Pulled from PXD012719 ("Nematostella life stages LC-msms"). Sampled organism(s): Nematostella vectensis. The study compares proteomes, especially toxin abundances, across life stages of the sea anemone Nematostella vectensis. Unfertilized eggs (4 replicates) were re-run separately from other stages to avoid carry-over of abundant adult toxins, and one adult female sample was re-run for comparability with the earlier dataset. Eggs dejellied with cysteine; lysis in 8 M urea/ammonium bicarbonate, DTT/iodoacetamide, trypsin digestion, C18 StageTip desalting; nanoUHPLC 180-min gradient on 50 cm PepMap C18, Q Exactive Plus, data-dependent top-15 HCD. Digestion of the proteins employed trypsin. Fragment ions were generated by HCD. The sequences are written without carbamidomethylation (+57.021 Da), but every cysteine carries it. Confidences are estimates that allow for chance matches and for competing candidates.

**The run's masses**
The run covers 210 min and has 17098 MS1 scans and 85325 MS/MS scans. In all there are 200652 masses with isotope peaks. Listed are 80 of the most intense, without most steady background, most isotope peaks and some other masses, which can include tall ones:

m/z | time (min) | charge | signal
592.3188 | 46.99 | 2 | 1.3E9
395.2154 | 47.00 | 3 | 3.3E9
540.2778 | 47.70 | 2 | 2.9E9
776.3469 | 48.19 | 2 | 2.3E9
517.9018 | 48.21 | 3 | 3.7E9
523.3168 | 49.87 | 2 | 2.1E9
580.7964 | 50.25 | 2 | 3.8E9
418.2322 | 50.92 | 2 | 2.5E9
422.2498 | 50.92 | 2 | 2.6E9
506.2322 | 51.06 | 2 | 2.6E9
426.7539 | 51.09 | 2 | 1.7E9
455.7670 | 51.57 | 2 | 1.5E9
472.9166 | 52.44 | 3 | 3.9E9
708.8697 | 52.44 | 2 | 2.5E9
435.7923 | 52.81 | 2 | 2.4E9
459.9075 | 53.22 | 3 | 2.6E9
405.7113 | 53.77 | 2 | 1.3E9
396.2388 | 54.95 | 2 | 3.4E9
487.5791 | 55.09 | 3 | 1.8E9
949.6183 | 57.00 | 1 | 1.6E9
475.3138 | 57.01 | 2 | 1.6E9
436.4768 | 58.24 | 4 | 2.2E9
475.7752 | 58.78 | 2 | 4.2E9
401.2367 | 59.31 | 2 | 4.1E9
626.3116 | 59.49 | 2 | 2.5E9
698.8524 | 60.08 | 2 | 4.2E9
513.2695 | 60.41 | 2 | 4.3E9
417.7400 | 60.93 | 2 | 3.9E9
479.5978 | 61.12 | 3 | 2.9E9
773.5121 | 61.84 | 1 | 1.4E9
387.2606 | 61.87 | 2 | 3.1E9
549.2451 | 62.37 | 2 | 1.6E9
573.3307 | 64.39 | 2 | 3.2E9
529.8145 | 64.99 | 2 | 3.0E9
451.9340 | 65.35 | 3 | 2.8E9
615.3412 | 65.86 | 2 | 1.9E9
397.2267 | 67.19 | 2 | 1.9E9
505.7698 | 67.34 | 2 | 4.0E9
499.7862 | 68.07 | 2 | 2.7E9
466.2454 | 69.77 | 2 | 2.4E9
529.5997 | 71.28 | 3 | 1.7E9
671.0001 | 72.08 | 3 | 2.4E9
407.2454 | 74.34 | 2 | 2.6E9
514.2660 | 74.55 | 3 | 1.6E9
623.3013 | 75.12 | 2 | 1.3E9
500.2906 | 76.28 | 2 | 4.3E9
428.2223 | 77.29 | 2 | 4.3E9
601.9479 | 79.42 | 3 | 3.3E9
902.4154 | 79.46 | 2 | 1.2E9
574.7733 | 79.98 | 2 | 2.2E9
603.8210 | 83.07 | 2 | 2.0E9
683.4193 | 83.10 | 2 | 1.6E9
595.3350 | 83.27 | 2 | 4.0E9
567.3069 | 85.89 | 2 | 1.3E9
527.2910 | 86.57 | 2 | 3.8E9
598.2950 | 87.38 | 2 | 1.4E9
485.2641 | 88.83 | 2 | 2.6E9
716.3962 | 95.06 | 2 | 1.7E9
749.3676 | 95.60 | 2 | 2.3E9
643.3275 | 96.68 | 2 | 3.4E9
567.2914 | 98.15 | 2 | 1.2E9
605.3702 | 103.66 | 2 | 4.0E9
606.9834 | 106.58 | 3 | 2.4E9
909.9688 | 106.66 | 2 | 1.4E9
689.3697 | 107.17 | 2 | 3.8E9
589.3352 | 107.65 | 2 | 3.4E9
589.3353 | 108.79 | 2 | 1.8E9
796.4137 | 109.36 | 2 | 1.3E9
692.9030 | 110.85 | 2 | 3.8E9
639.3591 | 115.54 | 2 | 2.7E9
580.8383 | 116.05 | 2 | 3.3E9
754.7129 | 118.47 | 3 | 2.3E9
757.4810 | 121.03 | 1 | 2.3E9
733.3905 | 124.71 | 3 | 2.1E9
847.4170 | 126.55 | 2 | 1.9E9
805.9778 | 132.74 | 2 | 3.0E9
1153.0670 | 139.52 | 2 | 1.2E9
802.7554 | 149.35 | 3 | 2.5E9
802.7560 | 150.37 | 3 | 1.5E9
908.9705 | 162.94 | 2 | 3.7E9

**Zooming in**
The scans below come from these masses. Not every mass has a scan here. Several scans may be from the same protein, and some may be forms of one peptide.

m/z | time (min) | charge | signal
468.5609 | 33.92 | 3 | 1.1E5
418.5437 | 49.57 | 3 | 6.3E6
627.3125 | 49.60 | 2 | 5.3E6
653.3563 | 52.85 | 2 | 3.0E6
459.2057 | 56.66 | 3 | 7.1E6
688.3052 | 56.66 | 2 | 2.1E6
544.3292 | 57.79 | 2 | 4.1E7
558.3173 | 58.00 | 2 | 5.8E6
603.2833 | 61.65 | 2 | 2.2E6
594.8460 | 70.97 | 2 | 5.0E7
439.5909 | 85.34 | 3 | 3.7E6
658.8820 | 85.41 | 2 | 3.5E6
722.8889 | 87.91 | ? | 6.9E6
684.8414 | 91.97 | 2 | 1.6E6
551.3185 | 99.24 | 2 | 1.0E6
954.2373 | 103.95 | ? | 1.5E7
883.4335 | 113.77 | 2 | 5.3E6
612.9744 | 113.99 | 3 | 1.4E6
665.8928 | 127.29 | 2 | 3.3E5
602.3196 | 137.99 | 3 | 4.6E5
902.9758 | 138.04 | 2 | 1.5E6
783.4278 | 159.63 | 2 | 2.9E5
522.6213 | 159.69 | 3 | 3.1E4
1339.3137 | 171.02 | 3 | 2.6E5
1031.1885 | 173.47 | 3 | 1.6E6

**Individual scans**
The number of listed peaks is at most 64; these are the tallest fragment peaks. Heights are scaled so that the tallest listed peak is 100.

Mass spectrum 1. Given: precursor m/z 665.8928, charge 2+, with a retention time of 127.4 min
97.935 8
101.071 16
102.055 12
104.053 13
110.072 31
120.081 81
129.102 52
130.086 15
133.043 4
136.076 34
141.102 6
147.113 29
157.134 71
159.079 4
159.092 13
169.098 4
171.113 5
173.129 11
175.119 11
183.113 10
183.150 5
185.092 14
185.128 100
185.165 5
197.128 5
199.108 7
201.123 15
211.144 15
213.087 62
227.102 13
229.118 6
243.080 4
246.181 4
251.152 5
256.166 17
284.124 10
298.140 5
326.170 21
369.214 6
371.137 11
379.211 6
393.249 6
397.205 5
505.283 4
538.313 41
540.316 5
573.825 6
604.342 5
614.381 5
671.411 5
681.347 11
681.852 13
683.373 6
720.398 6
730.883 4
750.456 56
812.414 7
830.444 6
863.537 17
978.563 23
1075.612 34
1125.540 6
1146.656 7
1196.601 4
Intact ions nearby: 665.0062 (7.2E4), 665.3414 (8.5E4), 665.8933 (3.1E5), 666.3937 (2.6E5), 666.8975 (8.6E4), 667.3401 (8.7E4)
Leading candidate: ALAPDLPIFFVK
Chance of being right: 0.99
Source protein: Dual serine/threonine and tyrosine protein kinase (NEMVEDRAFT_v1g241055, A7RVW1)
Fragment ions: {"120.08": "Imm-F", "129.10": "y1-H2O", "130.09": "y1-NH3", "141.10": "int. AP-CO", "147.11": "y1", "157.13": "a2", "169.10": "int. AP", "183.15": "int. LP-CO", "185.09": "int. PD-CO", "185.13": "b2", "201.12": "int. DL-CO", "211.14": "int. LP", "213.09": "int. PD", "229.12": "int. DL", "246.18": "y2", "256.17": "b3", "284.12": "int. APD", "326.17": "int. PDL", "393.25": "y3", "397.21": "int. LAPD", "505.28": "int. PIFF", "538.31": "y9²⁺", "540.32": "y4", "573.83": "y10²⁺", "683.37": "int. PDLPIF", "750.46": "y6", "863.54": "y7", "978.56": "y8", "1075.61": "y9", "1146.66": "y10"}

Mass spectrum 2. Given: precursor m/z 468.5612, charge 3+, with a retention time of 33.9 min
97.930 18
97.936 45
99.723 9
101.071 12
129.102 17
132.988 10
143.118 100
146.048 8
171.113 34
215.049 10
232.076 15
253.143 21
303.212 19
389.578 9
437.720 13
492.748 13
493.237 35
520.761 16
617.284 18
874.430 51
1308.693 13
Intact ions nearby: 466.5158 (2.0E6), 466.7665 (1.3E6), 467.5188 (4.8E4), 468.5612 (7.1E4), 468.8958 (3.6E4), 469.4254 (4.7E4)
Leading candidate: AVACQPNSSADKR
Chance of being right: 0.90
Source protein: Rieske domain-containing protein (NEMVEDRAFT_v1g86396, A7RMA2)
Fragment ions: {"101.07": "Imm-Q", "143.12": "a2", "171.11": "b2", "232.08": "int. AC", "303.21": "y2", "437.72": "y8²⁺", "492.75": "y9-H2O²⁺", "493.24": "y9-NH3²⁺", "617.28": "y11²⁺", "874.43": "y8"}

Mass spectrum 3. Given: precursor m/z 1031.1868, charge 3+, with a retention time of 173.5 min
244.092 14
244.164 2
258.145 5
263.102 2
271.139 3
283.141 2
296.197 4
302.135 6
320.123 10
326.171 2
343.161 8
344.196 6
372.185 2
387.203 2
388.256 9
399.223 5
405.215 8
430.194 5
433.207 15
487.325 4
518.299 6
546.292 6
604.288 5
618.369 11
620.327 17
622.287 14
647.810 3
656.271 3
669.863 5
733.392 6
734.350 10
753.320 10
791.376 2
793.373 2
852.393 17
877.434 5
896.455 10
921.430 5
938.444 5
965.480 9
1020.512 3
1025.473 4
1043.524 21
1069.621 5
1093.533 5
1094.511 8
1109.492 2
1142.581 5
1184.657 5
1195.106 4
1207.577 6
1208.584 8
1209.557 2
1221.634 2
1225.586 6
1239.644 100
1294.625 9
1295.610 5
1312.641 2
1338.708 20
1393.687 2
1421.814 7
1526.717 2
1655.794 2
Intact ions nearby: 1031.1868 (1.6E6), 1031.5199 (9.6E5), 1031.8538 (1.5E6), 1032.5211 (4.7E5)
Leading candidate: FDGILGMGFSSISVDQVVPVFYDMVLQK
Chance of being right: 0.99
Source protein: Peptidase A1 domain-containing protein (NEMVEDRAFT_v1g81470, A7RH56)
Fragment ions: {"244.09": "int. DQ", "244.16": "y4²⁺", "258.15": "y2-NH3", "263.10": "b2", "296.20": "int. VVP", "302.14": "int. SVD", "320.12": "b3", "343.16": "int. VDQ", "344.20": "int. PVF", "388.26": "y3", "399.22": "int. DGIL", "405.22": "a4", "430.19": "int. SVDQ", "433.21": "b4", "487.33": "y4", "518.30": "a5", "546.29": "b5", "618.37": "y5", "620.33": "y10²⁺", "622.29": "int. PVFYD", "669.86": "y11²⁺", "733.39": "y6", "734.35": "b7", "791.38": "b8", "896.46": "y7", "938.44": "b9", "1025.47": "b10", "1043.52": "y8", "1094.51": "b11-H2O", "1142.58": "y9", "1207.58": "b12-H2O", "1208.58": "b12-H2O iso1", "1221.63": "y10-H2O", "1225.59": "b12", "1239.64": "y10", "1294.63": "b13-H2O", "1312.64": "b13", "1338.71": "y11", "1393.69": "b14-H2O", "1526.72": "b15"}

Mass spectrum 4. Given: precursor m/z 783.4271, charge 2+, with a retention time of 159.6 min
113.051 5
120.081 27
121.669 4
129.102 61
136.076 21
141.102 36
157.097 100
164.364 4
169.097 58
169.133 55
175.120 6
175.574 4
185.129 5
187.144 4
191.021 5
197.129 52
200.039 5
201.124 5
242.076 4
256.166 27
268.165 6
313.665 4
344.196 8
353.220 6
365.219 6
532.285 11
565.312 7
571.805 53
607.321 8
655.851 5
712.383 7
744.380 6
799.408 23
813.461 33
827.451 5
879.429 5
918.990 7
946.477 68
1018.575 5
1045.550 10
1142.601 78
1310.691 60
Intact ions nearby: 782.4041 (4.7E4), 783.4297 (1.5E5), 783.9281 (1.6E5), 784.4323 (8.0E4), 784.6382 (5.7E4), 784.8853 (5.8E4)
Leading candidate: [Carbamyl]-LVPAPVFSFYLNR
Chance of being right: 0.90
Source protein: Peptidase A1 domain-containing protein (NEMVEDRAFT_v1g81470, A7RH56)
Fragment ions: {"120.08": "Imm-F", "129.10": "a1", "136.08": "Imm-Y", "141.10": "int. PA-CO", "157.10": "b1", "169.10": "int. PA", "169.13": "int. VP-CO", "175.12": "y1", "197.13": "int. VP", "256.17": "b2", "268.17": "int. VPA", "344.20": "int. PVF", "353.22": "b3", "365.22": "int. VPAP", "565.31": "y4", "571.81": "y9²⁺", "607.32": "y10²⁺", "655.85": "y11²⁺", "712.38": "y5", "799.41": "y6", "946.48": "y7", "1045.55": "y8", "1142.60": "y9", "1310.69": "y11"}

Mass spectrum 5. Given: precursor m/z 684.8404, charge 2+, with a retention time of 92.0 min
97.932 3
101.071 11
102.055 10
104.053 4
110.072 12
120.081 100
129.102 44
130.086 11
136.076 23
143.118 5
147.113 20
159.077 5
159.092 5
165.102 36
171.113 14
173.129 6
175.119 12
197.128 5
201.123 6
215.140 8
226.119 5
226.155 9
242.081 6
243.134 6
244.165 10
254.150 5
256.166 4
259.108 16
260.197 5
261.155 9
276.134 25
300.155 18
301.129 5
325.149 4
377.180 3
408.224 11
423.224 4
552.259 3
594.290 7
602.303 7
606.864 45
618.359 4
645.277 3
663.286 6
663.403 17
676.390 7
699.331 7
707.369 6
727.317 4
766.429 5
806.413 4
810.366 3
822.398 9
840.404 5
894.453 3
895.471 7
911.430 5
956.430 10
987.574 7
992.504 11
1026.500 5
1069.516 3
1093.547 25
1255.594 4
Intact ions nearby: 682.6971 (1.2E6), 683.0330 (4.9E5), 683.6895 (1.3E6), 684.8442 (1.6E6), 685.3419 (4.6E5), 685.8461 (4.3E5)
Leading candidate: LGEIEQFEFEK
Chance of being right: 0.99
Source protein: Uncharacterized protein (NEMVEDRAFT_v1g222046, A7T431)
Fragment ions: {"101.07": "Imm-Q", "102.06": "Imm-E", "120.08": "Imm-F", "129.10": "y1-H2O", "130.09": "y1-NH3", "143.12": "a2", "147.11": "y1", "171.11": "b2", "300.16": "b3", "423.22": "y3", "552.26": "y4", "699.33": "y5", "810.37": "y6-NH3", "956.43": "y7", "1069.52": "y8", "1255.59": "y10"}

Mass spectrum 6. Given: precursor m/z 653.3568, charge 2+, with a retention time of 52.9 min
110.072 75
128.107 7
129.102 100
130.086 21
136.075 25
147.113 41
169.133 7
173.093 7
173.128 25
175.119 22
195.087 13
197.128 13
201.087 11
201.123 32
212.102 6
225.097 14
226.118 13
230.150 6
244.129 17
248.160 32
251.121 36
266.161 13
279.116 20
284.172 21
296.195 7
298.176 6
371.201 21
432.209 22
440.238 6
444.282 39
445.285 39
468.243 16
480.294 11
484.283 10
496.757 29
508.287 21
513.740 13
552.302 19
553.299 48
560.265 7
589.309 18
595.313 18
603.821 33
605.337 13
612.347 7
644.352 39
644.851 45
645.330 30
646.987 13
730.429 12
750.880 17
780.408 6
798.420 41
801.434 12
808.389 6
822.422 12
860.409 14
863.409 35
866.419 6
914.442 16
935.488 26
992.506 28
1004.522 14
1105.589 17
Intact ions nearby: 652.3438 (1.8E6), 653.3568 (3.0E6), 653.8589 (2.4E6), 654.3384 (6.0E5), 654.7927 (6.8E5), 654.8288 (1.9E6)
Leading candidate: VTIGHWQISHK
Chance of being right: 0.99
Source protein: Rieske domain-containing protein (NEMVEDRAFT_v1g86396, A7RMA2)
Fragment ions: {"110.07": "Imm-H", "129.10": "y1-H2O", "130.09": "y1-NH3", "147.11": "y1", "173.13": "a2", "195.09": "int. GH", "201.12": "b2", "225.10": "int. SH", "266.16": "y2-H2O", "284.17": "y2", "296.20": "b3-H2O", "371.20": "y3", "468.24": "y7²⁺", "480.29": "a5", "484.28": "y4", "496.76": "y8²⁺", "508.29": "b5", "553.30": "y9²⁺", "595.31": "y5-NH3", "603.82": "y10²⁺", "612.35": "y5", "644.35": "precursor-H2O²⁺", "644.85": "precursor-NH3²⁺", "780.41": "y6-H2O", "798.42": "y6", "822.42": "b7", "935.49": "y7", "992.51": "y8", "1004.52": "b9-H2O", "1105.59": "y9"}

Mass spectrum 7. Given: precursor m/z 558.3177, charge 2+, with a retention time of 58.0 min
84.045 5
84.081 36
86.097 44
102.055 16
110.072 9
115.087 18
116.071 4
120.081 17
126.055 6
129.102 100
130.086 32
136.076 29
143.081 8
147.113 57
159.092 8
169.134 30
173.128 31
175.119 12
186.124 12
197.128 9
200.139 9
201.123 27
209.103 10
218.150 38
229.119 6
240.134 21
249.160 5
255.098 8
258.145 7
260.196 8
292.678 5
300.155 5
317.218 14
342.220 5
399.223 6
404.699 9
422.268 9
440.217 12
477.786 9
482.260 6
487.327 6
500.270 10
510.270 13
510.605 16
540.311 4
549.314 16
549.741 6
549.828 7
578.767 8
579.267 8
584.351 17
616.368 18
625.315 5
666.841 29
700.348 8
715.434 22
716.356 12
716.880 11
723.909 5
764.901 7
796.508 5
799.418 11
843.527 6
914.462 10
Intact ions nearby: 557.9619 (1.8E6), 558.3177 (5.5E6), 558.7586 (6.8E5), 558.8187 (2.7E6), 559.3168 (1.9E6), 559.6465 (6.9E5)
Leading candidate: [Acetyl]-TEKVEAVVAK
Chance of being right: 0.99
Source protein: Rieske domain-containing protein (NEMVEDRAFT_v1g86396, A7RMA2)
Fragment ions: {"84.05": "Imm-E-H2O", "84.08": "Imm-K-NH3", "102.06": "Imm-E", "116.07": "a1", "129.10": "y1-H2O", "130.09": "y1-NH3", "147.11": "y1", "200.14": "y2-H2O", "201.12": "y2-NH3", "218.15": "y2", "255.10": "b2-H2O", "300.16": "int. VEA", "317.22": "y3", "399.22": "int. VEAV", "422.27": "y8²⁺", "477.79": "y9-H2O²⁺", "482.26": "b4-H2O", "487.33": "y5", "500.27": "b4", "549.31": "precursor-H2O²⁺", "616.37": "y6", "700.35": "b6", "715.43": "y7", "799.42": "b7", "843.53": "y8"}

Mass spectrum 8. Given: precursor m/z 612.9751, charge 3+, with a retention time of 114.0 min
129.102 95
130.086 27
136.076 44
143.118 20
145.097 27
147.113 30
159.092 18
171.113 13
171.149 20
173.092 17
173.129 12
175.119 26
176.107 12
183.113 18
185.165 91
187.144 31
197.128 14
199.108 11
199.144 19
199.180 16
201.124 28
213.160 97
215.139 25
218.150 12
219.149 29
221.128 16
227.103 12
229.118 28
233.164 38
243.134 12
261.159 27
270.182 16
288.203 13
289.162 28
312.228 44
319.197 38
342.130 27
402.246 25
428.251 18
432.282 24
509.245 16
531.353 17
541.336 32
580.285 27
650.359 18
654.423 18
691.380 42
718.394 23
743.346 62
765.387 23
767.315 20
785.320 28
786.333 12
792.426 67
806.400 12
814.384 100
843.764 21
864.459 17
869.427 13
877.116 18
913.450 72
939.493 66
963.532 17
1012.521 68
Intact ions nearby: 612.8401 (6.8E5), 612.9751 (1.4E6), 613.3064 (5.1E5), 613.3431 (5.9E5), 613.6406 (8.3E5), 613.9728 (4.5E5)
Leading candidate: IDSPEDAGIFTCVLTAK
Chance of being right: 0.99
Source protein: Ig-like domain-containing protein (NEMVEDRAFT_v1g246645, A7SPS4)
Fragment ions: {"129.10": "y1-H2O", "130.09": "y1-NH3", "147.11": "y1", "201.12": "a2", "218.15": "y2", "229.12": "b2", "319.20": "y3", "342.13": "int. PED", "432.28": "y4", "531.35": "y5", "691.38": "y6", "767.32": "b8-H2O", "792.43": "y7", "939.49": "y8"}
Probable second peptide in the scan: VIVVAYANYGR (2+), giving y1 175.12, b2 213.16, b3 312.23, y4 509.25, y5 580.29, y6 743.35, y7 814.38, y8 913.45, y9 1012.52

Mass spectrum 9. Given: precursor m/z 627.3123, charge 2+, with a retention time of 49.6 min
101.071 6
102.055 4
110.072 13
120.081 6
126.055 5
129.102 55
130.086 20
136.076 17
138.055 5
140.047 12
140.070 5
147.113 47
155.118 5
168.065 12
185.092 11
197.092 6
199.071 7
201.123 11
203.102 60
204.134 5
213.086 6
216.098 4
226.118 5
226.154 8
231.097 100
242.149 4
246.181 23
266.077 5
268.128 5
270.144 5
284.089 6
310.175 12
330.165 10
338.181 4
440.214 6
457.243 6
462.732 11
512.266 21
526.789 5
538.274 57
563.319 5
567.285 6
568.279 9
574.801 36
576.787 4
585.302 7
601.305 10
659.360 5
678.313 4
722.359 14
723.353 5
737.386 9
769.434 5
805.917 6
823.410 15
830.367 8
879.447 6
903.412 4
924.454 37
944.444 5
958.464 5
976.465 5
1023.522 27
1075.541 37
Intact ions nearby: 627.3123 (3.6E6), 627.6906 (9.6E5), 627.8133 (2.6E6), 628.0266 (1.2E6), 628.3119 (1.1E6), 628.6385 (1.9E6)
Leading candidate: TEVTTHQFYK
Chance of being right: 0.99
Source protein: Ig-like domain-containing protein (NEMVEDRAFT_v1g246645, A7SPS4)
Fragment ions: {"101.07": "Imm-Q", "102.06": "Imm-E", "110.07": "Imm-H", "120.08": "Imm-F", "129.10": "y1-H2O", "130.09": "y1-NH3", "136.08": "Imm-Y", "147.11": "y1", "201.12": "int. VT", "203.10": "a2", "213.09": "b2-H2O", "231.10": "b2", "310.18": "y2", "330.17": "b3", "440.21": "y3-NH3", "457.24": "y3", "462.73": "y7²⁺", "512.27": "y8²⁺", "568.28": "y4-NH3", "576.79": "y9²⁺", "585.30": "y4", "722.36": "y5", "823.41": "y6", "924.45": "y7", "944.44": "b8", "1023.52": "y8"}

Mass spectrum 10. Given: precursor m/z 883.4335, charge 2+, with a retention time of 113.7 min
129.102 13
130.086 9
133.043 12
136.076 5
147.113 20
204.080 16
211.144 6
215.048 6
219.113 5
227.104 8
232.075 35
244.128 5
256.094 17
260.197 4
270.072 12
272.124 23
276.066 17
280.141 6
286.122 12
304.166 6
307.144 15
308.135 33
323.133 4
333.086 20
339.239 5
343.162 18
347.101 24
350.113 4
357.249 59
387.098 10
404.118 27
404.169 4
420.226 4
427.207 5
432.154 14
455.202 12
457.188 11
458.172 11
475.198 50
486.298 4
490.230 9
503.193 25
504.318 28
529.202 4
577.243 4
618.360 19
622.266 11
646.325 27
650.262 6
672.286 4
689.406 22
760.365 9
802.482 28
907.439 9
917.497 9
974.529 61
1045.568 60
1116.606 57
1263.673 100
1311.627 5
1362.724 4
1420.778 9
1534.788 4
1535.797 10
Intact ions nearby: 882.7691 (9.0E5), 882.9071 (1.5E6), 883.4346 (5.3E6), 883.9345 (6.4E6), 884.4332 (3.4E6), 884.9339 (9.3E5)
Leading candidate: ACDGVFAAGDIANFPLK
Chance of being right: 0.99
Source protein: Rieske domain-containing protein (NEMVEDRAFT_v1g86396, A7RMA2)
Fragment ions: {"129.10": "y1-H2O", "130.09": "y1-NH3", "133.04": "Imm-C(cam)", "147.11": "y1", "204.08": "a2", "211.14": "int. PL", "219.11": "int. FA", "232.08": "b2", "260.20": "y2", "272.12": "int. DGV", "276.07": "int. CD", "304.17": "int. GVF", "333.09": "int. CDG", "339.24": "y3-H2O", "347.10": "b3", "357.25": "y3", "432.15": "int. CDGV", "475.20": "a5", "503.19": "b5", "504.32": "y4", "618.36": "y5", "622.27": "a6", "650.26": "b6", "802.48": "y7", "974.53": "y9", "1045.57": "y10", "1116.61": "y11", "1263.67": "y12", "1534.79": "y15"}

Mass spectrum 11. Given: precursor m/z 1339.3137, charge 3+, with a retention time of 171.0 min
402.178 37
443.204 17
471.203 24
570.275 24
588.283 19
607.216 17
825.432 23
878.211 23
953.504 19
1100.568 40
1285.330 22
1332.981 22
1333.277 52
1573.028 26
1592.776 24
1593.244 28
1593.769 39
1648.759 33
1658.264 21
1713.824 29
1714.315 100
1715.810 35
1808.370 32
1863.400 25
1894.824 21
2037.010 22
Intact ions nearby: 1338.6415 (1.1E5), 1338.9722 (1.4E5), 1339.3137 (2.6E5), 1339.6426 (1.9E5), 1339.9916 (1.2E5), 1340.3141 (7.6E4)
Leading candidate: CLQSVIEGCGEEFNEHITQDLLDLIFQALNHTNR as its M+2 isotope
Chance of being right: 0.55
Close rivals: something else (confidence 0.45)
Source protein: Uncharacterized protein (NEMVEDRAFT_v1g222046, A7T431), if the peptide is right
Fragment ions: {"402.18": "b3", "471.20": "b4-H2O", "570.28": "b5-H2O", "588.28": "b5", "825.43": "y7", "953.50": "y8", "1100.57": "y9", "1332.98": "precursor-NH3³⁺", "1592.78": "y27²⁺", "1648.76": "y28-NH3²⁺", "1713.82": "y29²⁺", "1714.32": "y29²⁺ iso1", "1863.40": "b32²⁺"}

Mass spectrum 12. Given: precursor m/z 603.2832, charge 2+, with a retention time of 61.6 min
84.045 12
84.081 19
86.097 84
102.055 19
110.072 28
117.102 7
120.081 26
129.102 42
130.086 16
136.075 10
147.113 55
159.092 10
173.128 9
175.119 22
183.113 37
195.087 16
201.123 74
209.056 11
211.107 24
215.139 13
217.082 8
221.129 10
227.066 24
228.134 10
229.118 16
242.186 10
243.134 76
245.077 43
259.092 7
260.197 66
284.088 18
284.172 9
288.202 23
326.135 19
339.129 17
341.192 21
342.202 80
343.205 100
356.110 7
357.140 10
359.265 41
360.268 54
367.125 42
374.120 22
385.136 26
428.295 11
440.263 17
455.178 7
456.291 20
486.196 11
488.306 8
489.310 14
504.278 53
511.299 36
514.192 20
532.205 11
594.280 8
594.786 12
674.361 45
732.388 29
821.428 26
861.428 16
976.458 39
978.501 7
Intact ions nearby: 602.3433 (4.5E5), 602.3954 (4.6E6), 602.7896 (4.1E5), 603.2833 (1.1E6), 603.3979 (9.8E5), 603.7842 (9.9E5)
Leading candidate: EN[Ammonia-loss]GTFYAVGHK
Chance of being right: 0.75
Close rivals: something else (confidence 0.25)
Source protein: Rieske domain-containing protein (NEMVEDRAFT_v1g86396, A7RMA2), if the peptide is right
Fragment ions: {"84.05": "Imm-E-H2O", "84.08": "Imm-K-NH3", "102.06": "a1", "110.07": "Imm-H", "120.08": "Imm-F", "129.10": "y1-H2O", "130.09": "y1-NH3", "136.08": "Imm-Y", "147.11": "y1", "209.06": "b2-H2O", "227.07": "b2", "228.13": "int. AVG", "284.09": "b3", "284.17": "y2", "341.19": "y3", "357.14": "a4", "367.13": "b4-H2O", "385.14": "b4", "440.26": "y4", "511.30": "y5", "514.19": "b5-H2O", "532.21": "b5", "594.28": "precursor-H2O²⁺", "594.79": "precursor-H2O²⁺ iso1", "674.36": "y6", "821.43": "y7"}

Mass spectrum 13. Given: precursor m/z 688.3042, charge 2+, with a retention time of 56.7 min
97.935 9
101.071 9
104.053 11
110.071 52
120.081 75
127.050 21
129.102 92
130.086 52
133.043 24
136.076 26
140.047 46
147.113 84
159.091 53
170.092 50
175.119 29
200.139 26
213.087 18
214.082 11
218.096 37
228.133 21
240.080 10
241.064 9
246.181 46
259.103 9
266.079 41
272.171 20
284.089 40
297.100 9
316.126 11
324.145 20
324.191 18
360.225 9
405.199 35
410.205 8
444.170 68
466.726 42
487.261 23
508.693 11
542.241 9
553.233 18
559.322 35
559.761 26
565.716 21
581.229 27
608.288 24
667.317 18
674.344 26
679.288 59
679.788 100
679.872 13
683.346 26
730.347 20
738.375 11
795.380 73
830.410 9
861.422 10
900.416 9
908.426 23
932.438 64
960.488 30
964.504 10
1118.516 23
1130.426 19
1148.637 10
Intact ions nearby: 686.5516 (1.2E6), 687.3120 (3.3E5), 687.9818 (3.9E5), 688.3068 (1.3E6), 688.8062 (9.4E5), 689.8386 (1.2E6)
Leading candidate: CPWHGACFNVK
Chance of being right: 0.99
Source protein: Rieske domain-containing protein (NEMVEDRAFT_v1g86396, A7RMA2)
Fragment ions: {"110.07": "Imm-H", "120.08": "Imm-F", "129.10": "y1-H2O", "130.09": "y1-NH3", "133.04": "a1", "147.11": "y1", "159.09": "Imm-W", "240.08": "b2-H2O", "246.18": "y2", "324.15": "int. WH", "360.23": "y3", "444.17": "b3", "466.73": "y8²⁺", "508.69": "b8²⁺", "553.23": "a4", "559.76": "y9²⁺", "565.72": "b9²⁺", "581.23": "b4", "608.29": "y10²⁺", "667.32": "y5", "679.29": "precursor-H2O²⁺", "679.79": "precursor-NH3²⁺", "795.38": "y7", "932.44": "y8", "1118.52": "y9", "1130.43": "b9"}

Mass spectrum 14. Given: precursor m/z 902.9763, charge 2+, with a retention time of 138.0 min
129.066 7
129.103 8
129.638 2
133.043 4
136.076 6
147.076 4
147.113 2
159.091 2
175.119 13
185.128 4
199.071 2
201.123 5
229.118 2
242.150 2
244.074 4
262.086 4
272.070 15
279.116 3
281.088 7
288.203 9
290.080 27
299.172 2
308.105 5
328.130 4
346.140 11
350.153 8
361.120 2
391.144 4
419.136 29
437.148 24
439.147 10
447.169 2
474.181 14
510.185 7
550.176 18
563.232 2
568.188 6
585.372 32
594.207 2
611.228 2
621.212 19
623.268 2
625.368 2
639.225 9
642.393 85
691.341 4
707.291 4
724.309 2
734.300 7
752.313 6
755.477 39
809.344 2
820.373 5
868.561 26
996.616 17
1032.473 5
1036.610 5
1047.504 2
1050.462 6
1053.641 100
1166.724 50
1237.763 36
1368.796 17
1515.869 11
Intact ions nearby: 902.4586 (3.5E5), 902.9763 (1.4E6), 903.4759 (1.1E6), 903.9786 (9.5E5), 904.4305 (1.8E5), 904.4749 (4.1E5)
Leading candidate: ECFMALGQLLGPSILR
Chance of being right: 0.99
Source protein: Uncharacterized protein (NEMVEDRAFT_v1g222046, A7T431)
Fragment ions: {"133.04": "Imm-C(cam)", "175.12": "y1", "185.13": "int. AL", "201.12": "int. SI", "242.15": "int. QL", "262.09": "a2", "272.07": "b2-H2O", "279.12": "int. FM", "288.20": "y2", "290.08": "b2", "299.17": "int. LGQ", "308.11": "int. CF", "350.15": "int. FMA", "419.14": "b3-H2O", "437.15": "b3", "439.15": "int. CFM", "510.19": "int. CFMA", "550.18": "b4-H2O", "568.19": "b4", "585.37": "y5", "611.23": "a5", "621.21": "b5-H2O", "625.37": "y6-NH3", "639.23": "b5", "642.39": "y6", "734.30": "b6-H2O", "752.31": "b6", "755.48": "y7", "868.56": "y8", "996.62": "y9", "1032.47": "b9-H2O", "1036.61": "y10-NH3", "1053.64": "y10", "1166.72": "y11", "1237.76": "y12", "1368.80": "y13", "1515.87": "y14"}

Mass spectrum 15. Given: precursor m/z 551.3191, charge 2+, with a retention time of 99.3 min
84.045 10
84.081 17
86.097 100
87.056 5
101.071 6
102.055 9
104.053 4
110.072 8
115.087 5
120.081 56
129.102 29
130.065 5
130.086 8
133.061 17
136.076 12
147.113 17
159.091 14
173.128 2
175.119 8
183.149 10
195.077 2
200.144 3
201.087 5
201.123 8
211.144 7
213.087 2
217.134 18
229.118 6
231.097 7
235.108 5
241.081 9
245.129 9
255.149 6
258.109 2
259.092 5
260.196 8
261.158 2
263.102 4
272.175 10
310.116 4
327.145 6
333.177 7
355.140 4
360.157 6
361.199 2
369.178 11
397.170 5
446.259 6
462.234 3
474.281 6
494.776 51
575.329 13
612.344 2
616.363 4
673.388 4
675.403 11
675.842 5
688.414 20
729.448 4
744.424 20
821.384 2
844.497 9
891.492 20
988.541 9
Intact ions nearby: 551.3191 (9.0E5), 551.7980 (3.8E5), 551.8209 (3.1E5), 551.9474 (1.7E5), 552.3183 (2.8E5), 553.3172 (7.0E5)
Leading candidate: IPFANILGEK
Chance of being right: 0.99
Source protein: Rieske domain-containing protein (NEMVEDRAFT_v1g86396, A7RMA2)
Fragment ions: {"84.05": "Imm-E-H2O", "84.08": "Imm-K-NH3", "86.10": "Imm-L/I", "87.06": "Imm-N", "102.06": "Imm-E", "120.08": "Imm-F", "129.10": "y1-H2O", "130.09": "y1-NH3", "147.11": "y1", "183.15": "a2", "211.14": "b2", "217.13": "int. PF-CO", "245.13": "int. PF", "333.18": "y3", "446.26": "y4", "494.78": "y9²⁺", "673.39": "y6", "744.42": "y7", "891.49": "y8", "988.54": "y9"}

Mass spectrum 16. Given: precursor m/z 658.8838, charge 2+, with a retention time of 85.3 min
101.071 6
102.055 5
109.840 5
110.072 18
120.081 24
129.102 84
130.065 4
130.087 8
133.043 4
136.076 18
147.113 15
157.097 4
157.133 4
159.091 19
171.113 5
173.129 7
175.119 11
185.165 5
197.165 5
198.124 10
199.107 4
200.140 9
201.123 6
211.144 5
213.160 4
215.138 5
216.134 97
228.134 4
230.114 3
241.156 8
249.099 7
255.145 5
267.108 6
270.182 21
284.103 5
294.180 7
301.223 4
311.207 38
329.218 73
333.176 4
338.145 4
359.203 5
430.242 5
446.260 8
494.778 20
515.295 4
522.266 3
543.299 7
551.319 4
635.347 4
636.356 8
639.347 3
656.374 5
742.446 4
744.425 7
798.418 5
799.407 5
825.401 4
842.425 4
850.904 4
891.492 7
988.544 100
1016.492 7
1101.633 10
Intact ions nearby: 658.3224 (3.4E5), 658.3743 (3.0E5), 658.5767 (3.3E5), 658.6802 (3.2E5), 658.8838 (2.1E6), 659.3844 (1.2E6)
Compared with scan 15, the neutral mass is about 215.13 Da heavier. Recurring here: scan 15's y1, y3, y4, y7, y8, y9 and y9²⁺.
Leading candidate: SKIPFANILGEK
Chance of being right: 0.99
Source protein: Rieske domain-containing protein (NEMVEDRAFT_v1g86396, A7RMA2)
Fragment ions: {"102.06": "Imm-E", "120.08": "Imm-F", "129.10": "y1-H2O", "130.09": "y1-NH3", "147.11": "y1", "171.11": "int. LG", "198.12": "b2-H2O", "199.11": "b2-NH3", "200.14": "int. NI-CO", "211.14": "int. IP", "216.13": "b2", "228.13": "int. NI", "301.22": "a3", "311.21": "b3-H2O", "329.22": "b3", "333.18": "y3", "446.26": "y4", "494.78": "y9²⁺", "551.32": "y10²⁺", "656.37": "int. PFANIL", "744.43": "y7", "891.49": "y8", "988.54": "y9", "1101.63": "y10"}

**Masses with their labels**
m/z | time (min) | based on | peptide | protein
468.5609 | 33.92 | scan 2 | AVACQPNSSADKR | Rieske domain-containing protein (A7RMA2)
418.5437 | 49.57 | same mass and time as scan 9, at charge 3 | TEVTTHQFYK | Ig-like domain-containing protein (A7SPS4)
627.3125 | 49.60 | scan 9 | TEVTTHQFYK | Ig-like domain-containing protein (A7SPS4)
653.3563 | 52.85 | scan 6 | VTIGHWQISHK | Rieske domain-containing protein (A7RMA2)
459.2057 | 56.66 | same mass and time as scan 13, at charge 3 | CPWHGACFNVK | Rieske domain-containing protein (A7RMA2)
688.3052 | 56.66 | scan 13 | CPWHGACFNVK | Rieske domain-containing protein (A7RMA2)
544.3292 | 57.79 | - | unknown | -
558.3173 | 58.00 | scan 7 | [Acetyl]-TEKVEAVVAK | Rieske domain-containing protein (A7RMA2)
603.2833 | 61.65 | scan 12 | EN[Ammonia-loss]GTFYAVGHK (uncertain) | Rieske domain-containing protein (A7RMA2), if the peptide is right
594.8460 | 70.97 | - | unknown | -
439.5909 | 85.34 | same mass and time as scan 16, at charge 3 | SKIPFANILGEK | Rieske domain-containing protein (A7RMA2)
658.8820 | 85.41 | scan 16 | SKIPFANILGEK | Rieske domain-containing protein (A7RMA2)
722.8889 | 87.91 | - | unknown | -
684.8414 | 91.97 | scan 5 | LGEIEQFEFEK | Uncharacterized protein (A7T431)
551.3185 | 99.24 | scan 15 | IPFANILGEK | Rieske domain-containing protein (A7RMA2)
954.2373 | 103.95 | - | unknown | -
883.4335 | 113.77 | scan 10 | ACDGVFAAGDIANFPLK | Rieske domain-containing protein (A7RMA2)
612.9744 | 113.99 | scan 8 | IDSPEDAGIFTCVLTAK | Ig-like domain-containing protein (A7SPS4)
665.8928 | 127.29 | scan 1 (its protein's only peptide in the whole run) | ALAPDLPIFFVK | Dual serine/threonine and tyrosine protein kinase (A7RVW1) (rests on one peptide)
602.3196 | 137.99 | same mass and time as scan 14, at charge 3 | ECFMALGQLLGPSILR | Uncharacterized protein (A7T431)
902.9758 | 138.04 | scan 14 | ECFMALGQLLGPSILR | Uncharacterized protein (A7T431)
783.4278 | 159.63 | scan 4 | [Carbamyl]-LVPAPVFSFYLNR | Peptidase A1 domain-containing protein (A7RH56)
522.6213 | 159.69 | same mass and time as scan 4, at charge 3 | [Carbamyl]-LVPAPVFSFYLNR | Peptidase A1 domain-containing protein (A7RH56)
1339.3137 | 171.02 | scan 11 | CLQSVIEGCGEEFNEHITQDLLDLIFQALNHTNR as its M+2 isotope (uncertain) | Uncharacterized protein (A7T431), if the peptide is right
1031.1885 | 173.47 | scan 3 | FDGILGMGFSSISVDQVVPVFYDMVLQK | Peptidase A1 domain-containing protein (A7RH56)

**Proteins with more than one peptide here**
- Scans 2, 6, 7, 10, 13, 15 and 16: 7 peptides of Rieske domain-containing protein (NEMVEDRAFT_v1g86396, A7RMA2). These scans cover residues 2-11, 66-76, 118-130, 299-310, 393-409 and 416-426 of its 509 residues. Scan 12 may belong here too.
- Scans 3 and 4: 2 peptides of Peptidase A1 domain-containing protein (NEMVEDRAFT_v1g81470, A7RH56). These scans cover residues 156-196 of its 370 residues.
- Scans 5 and 14: 2 peptides of Uncharacterized protein (NEMVEDRAFT_v1g222046, A7T431). These scans cover residues 55-65 and 563-578 of its 656 residues. Scan 11 may belong here too.
- Scans 8 and 9: 2 peptides of Ig-like domain-containing protein (NEMVEDRAFT_v1g246645, A7SPS4). These scans cover residues 214-230 and 254-263 of its 426 residues.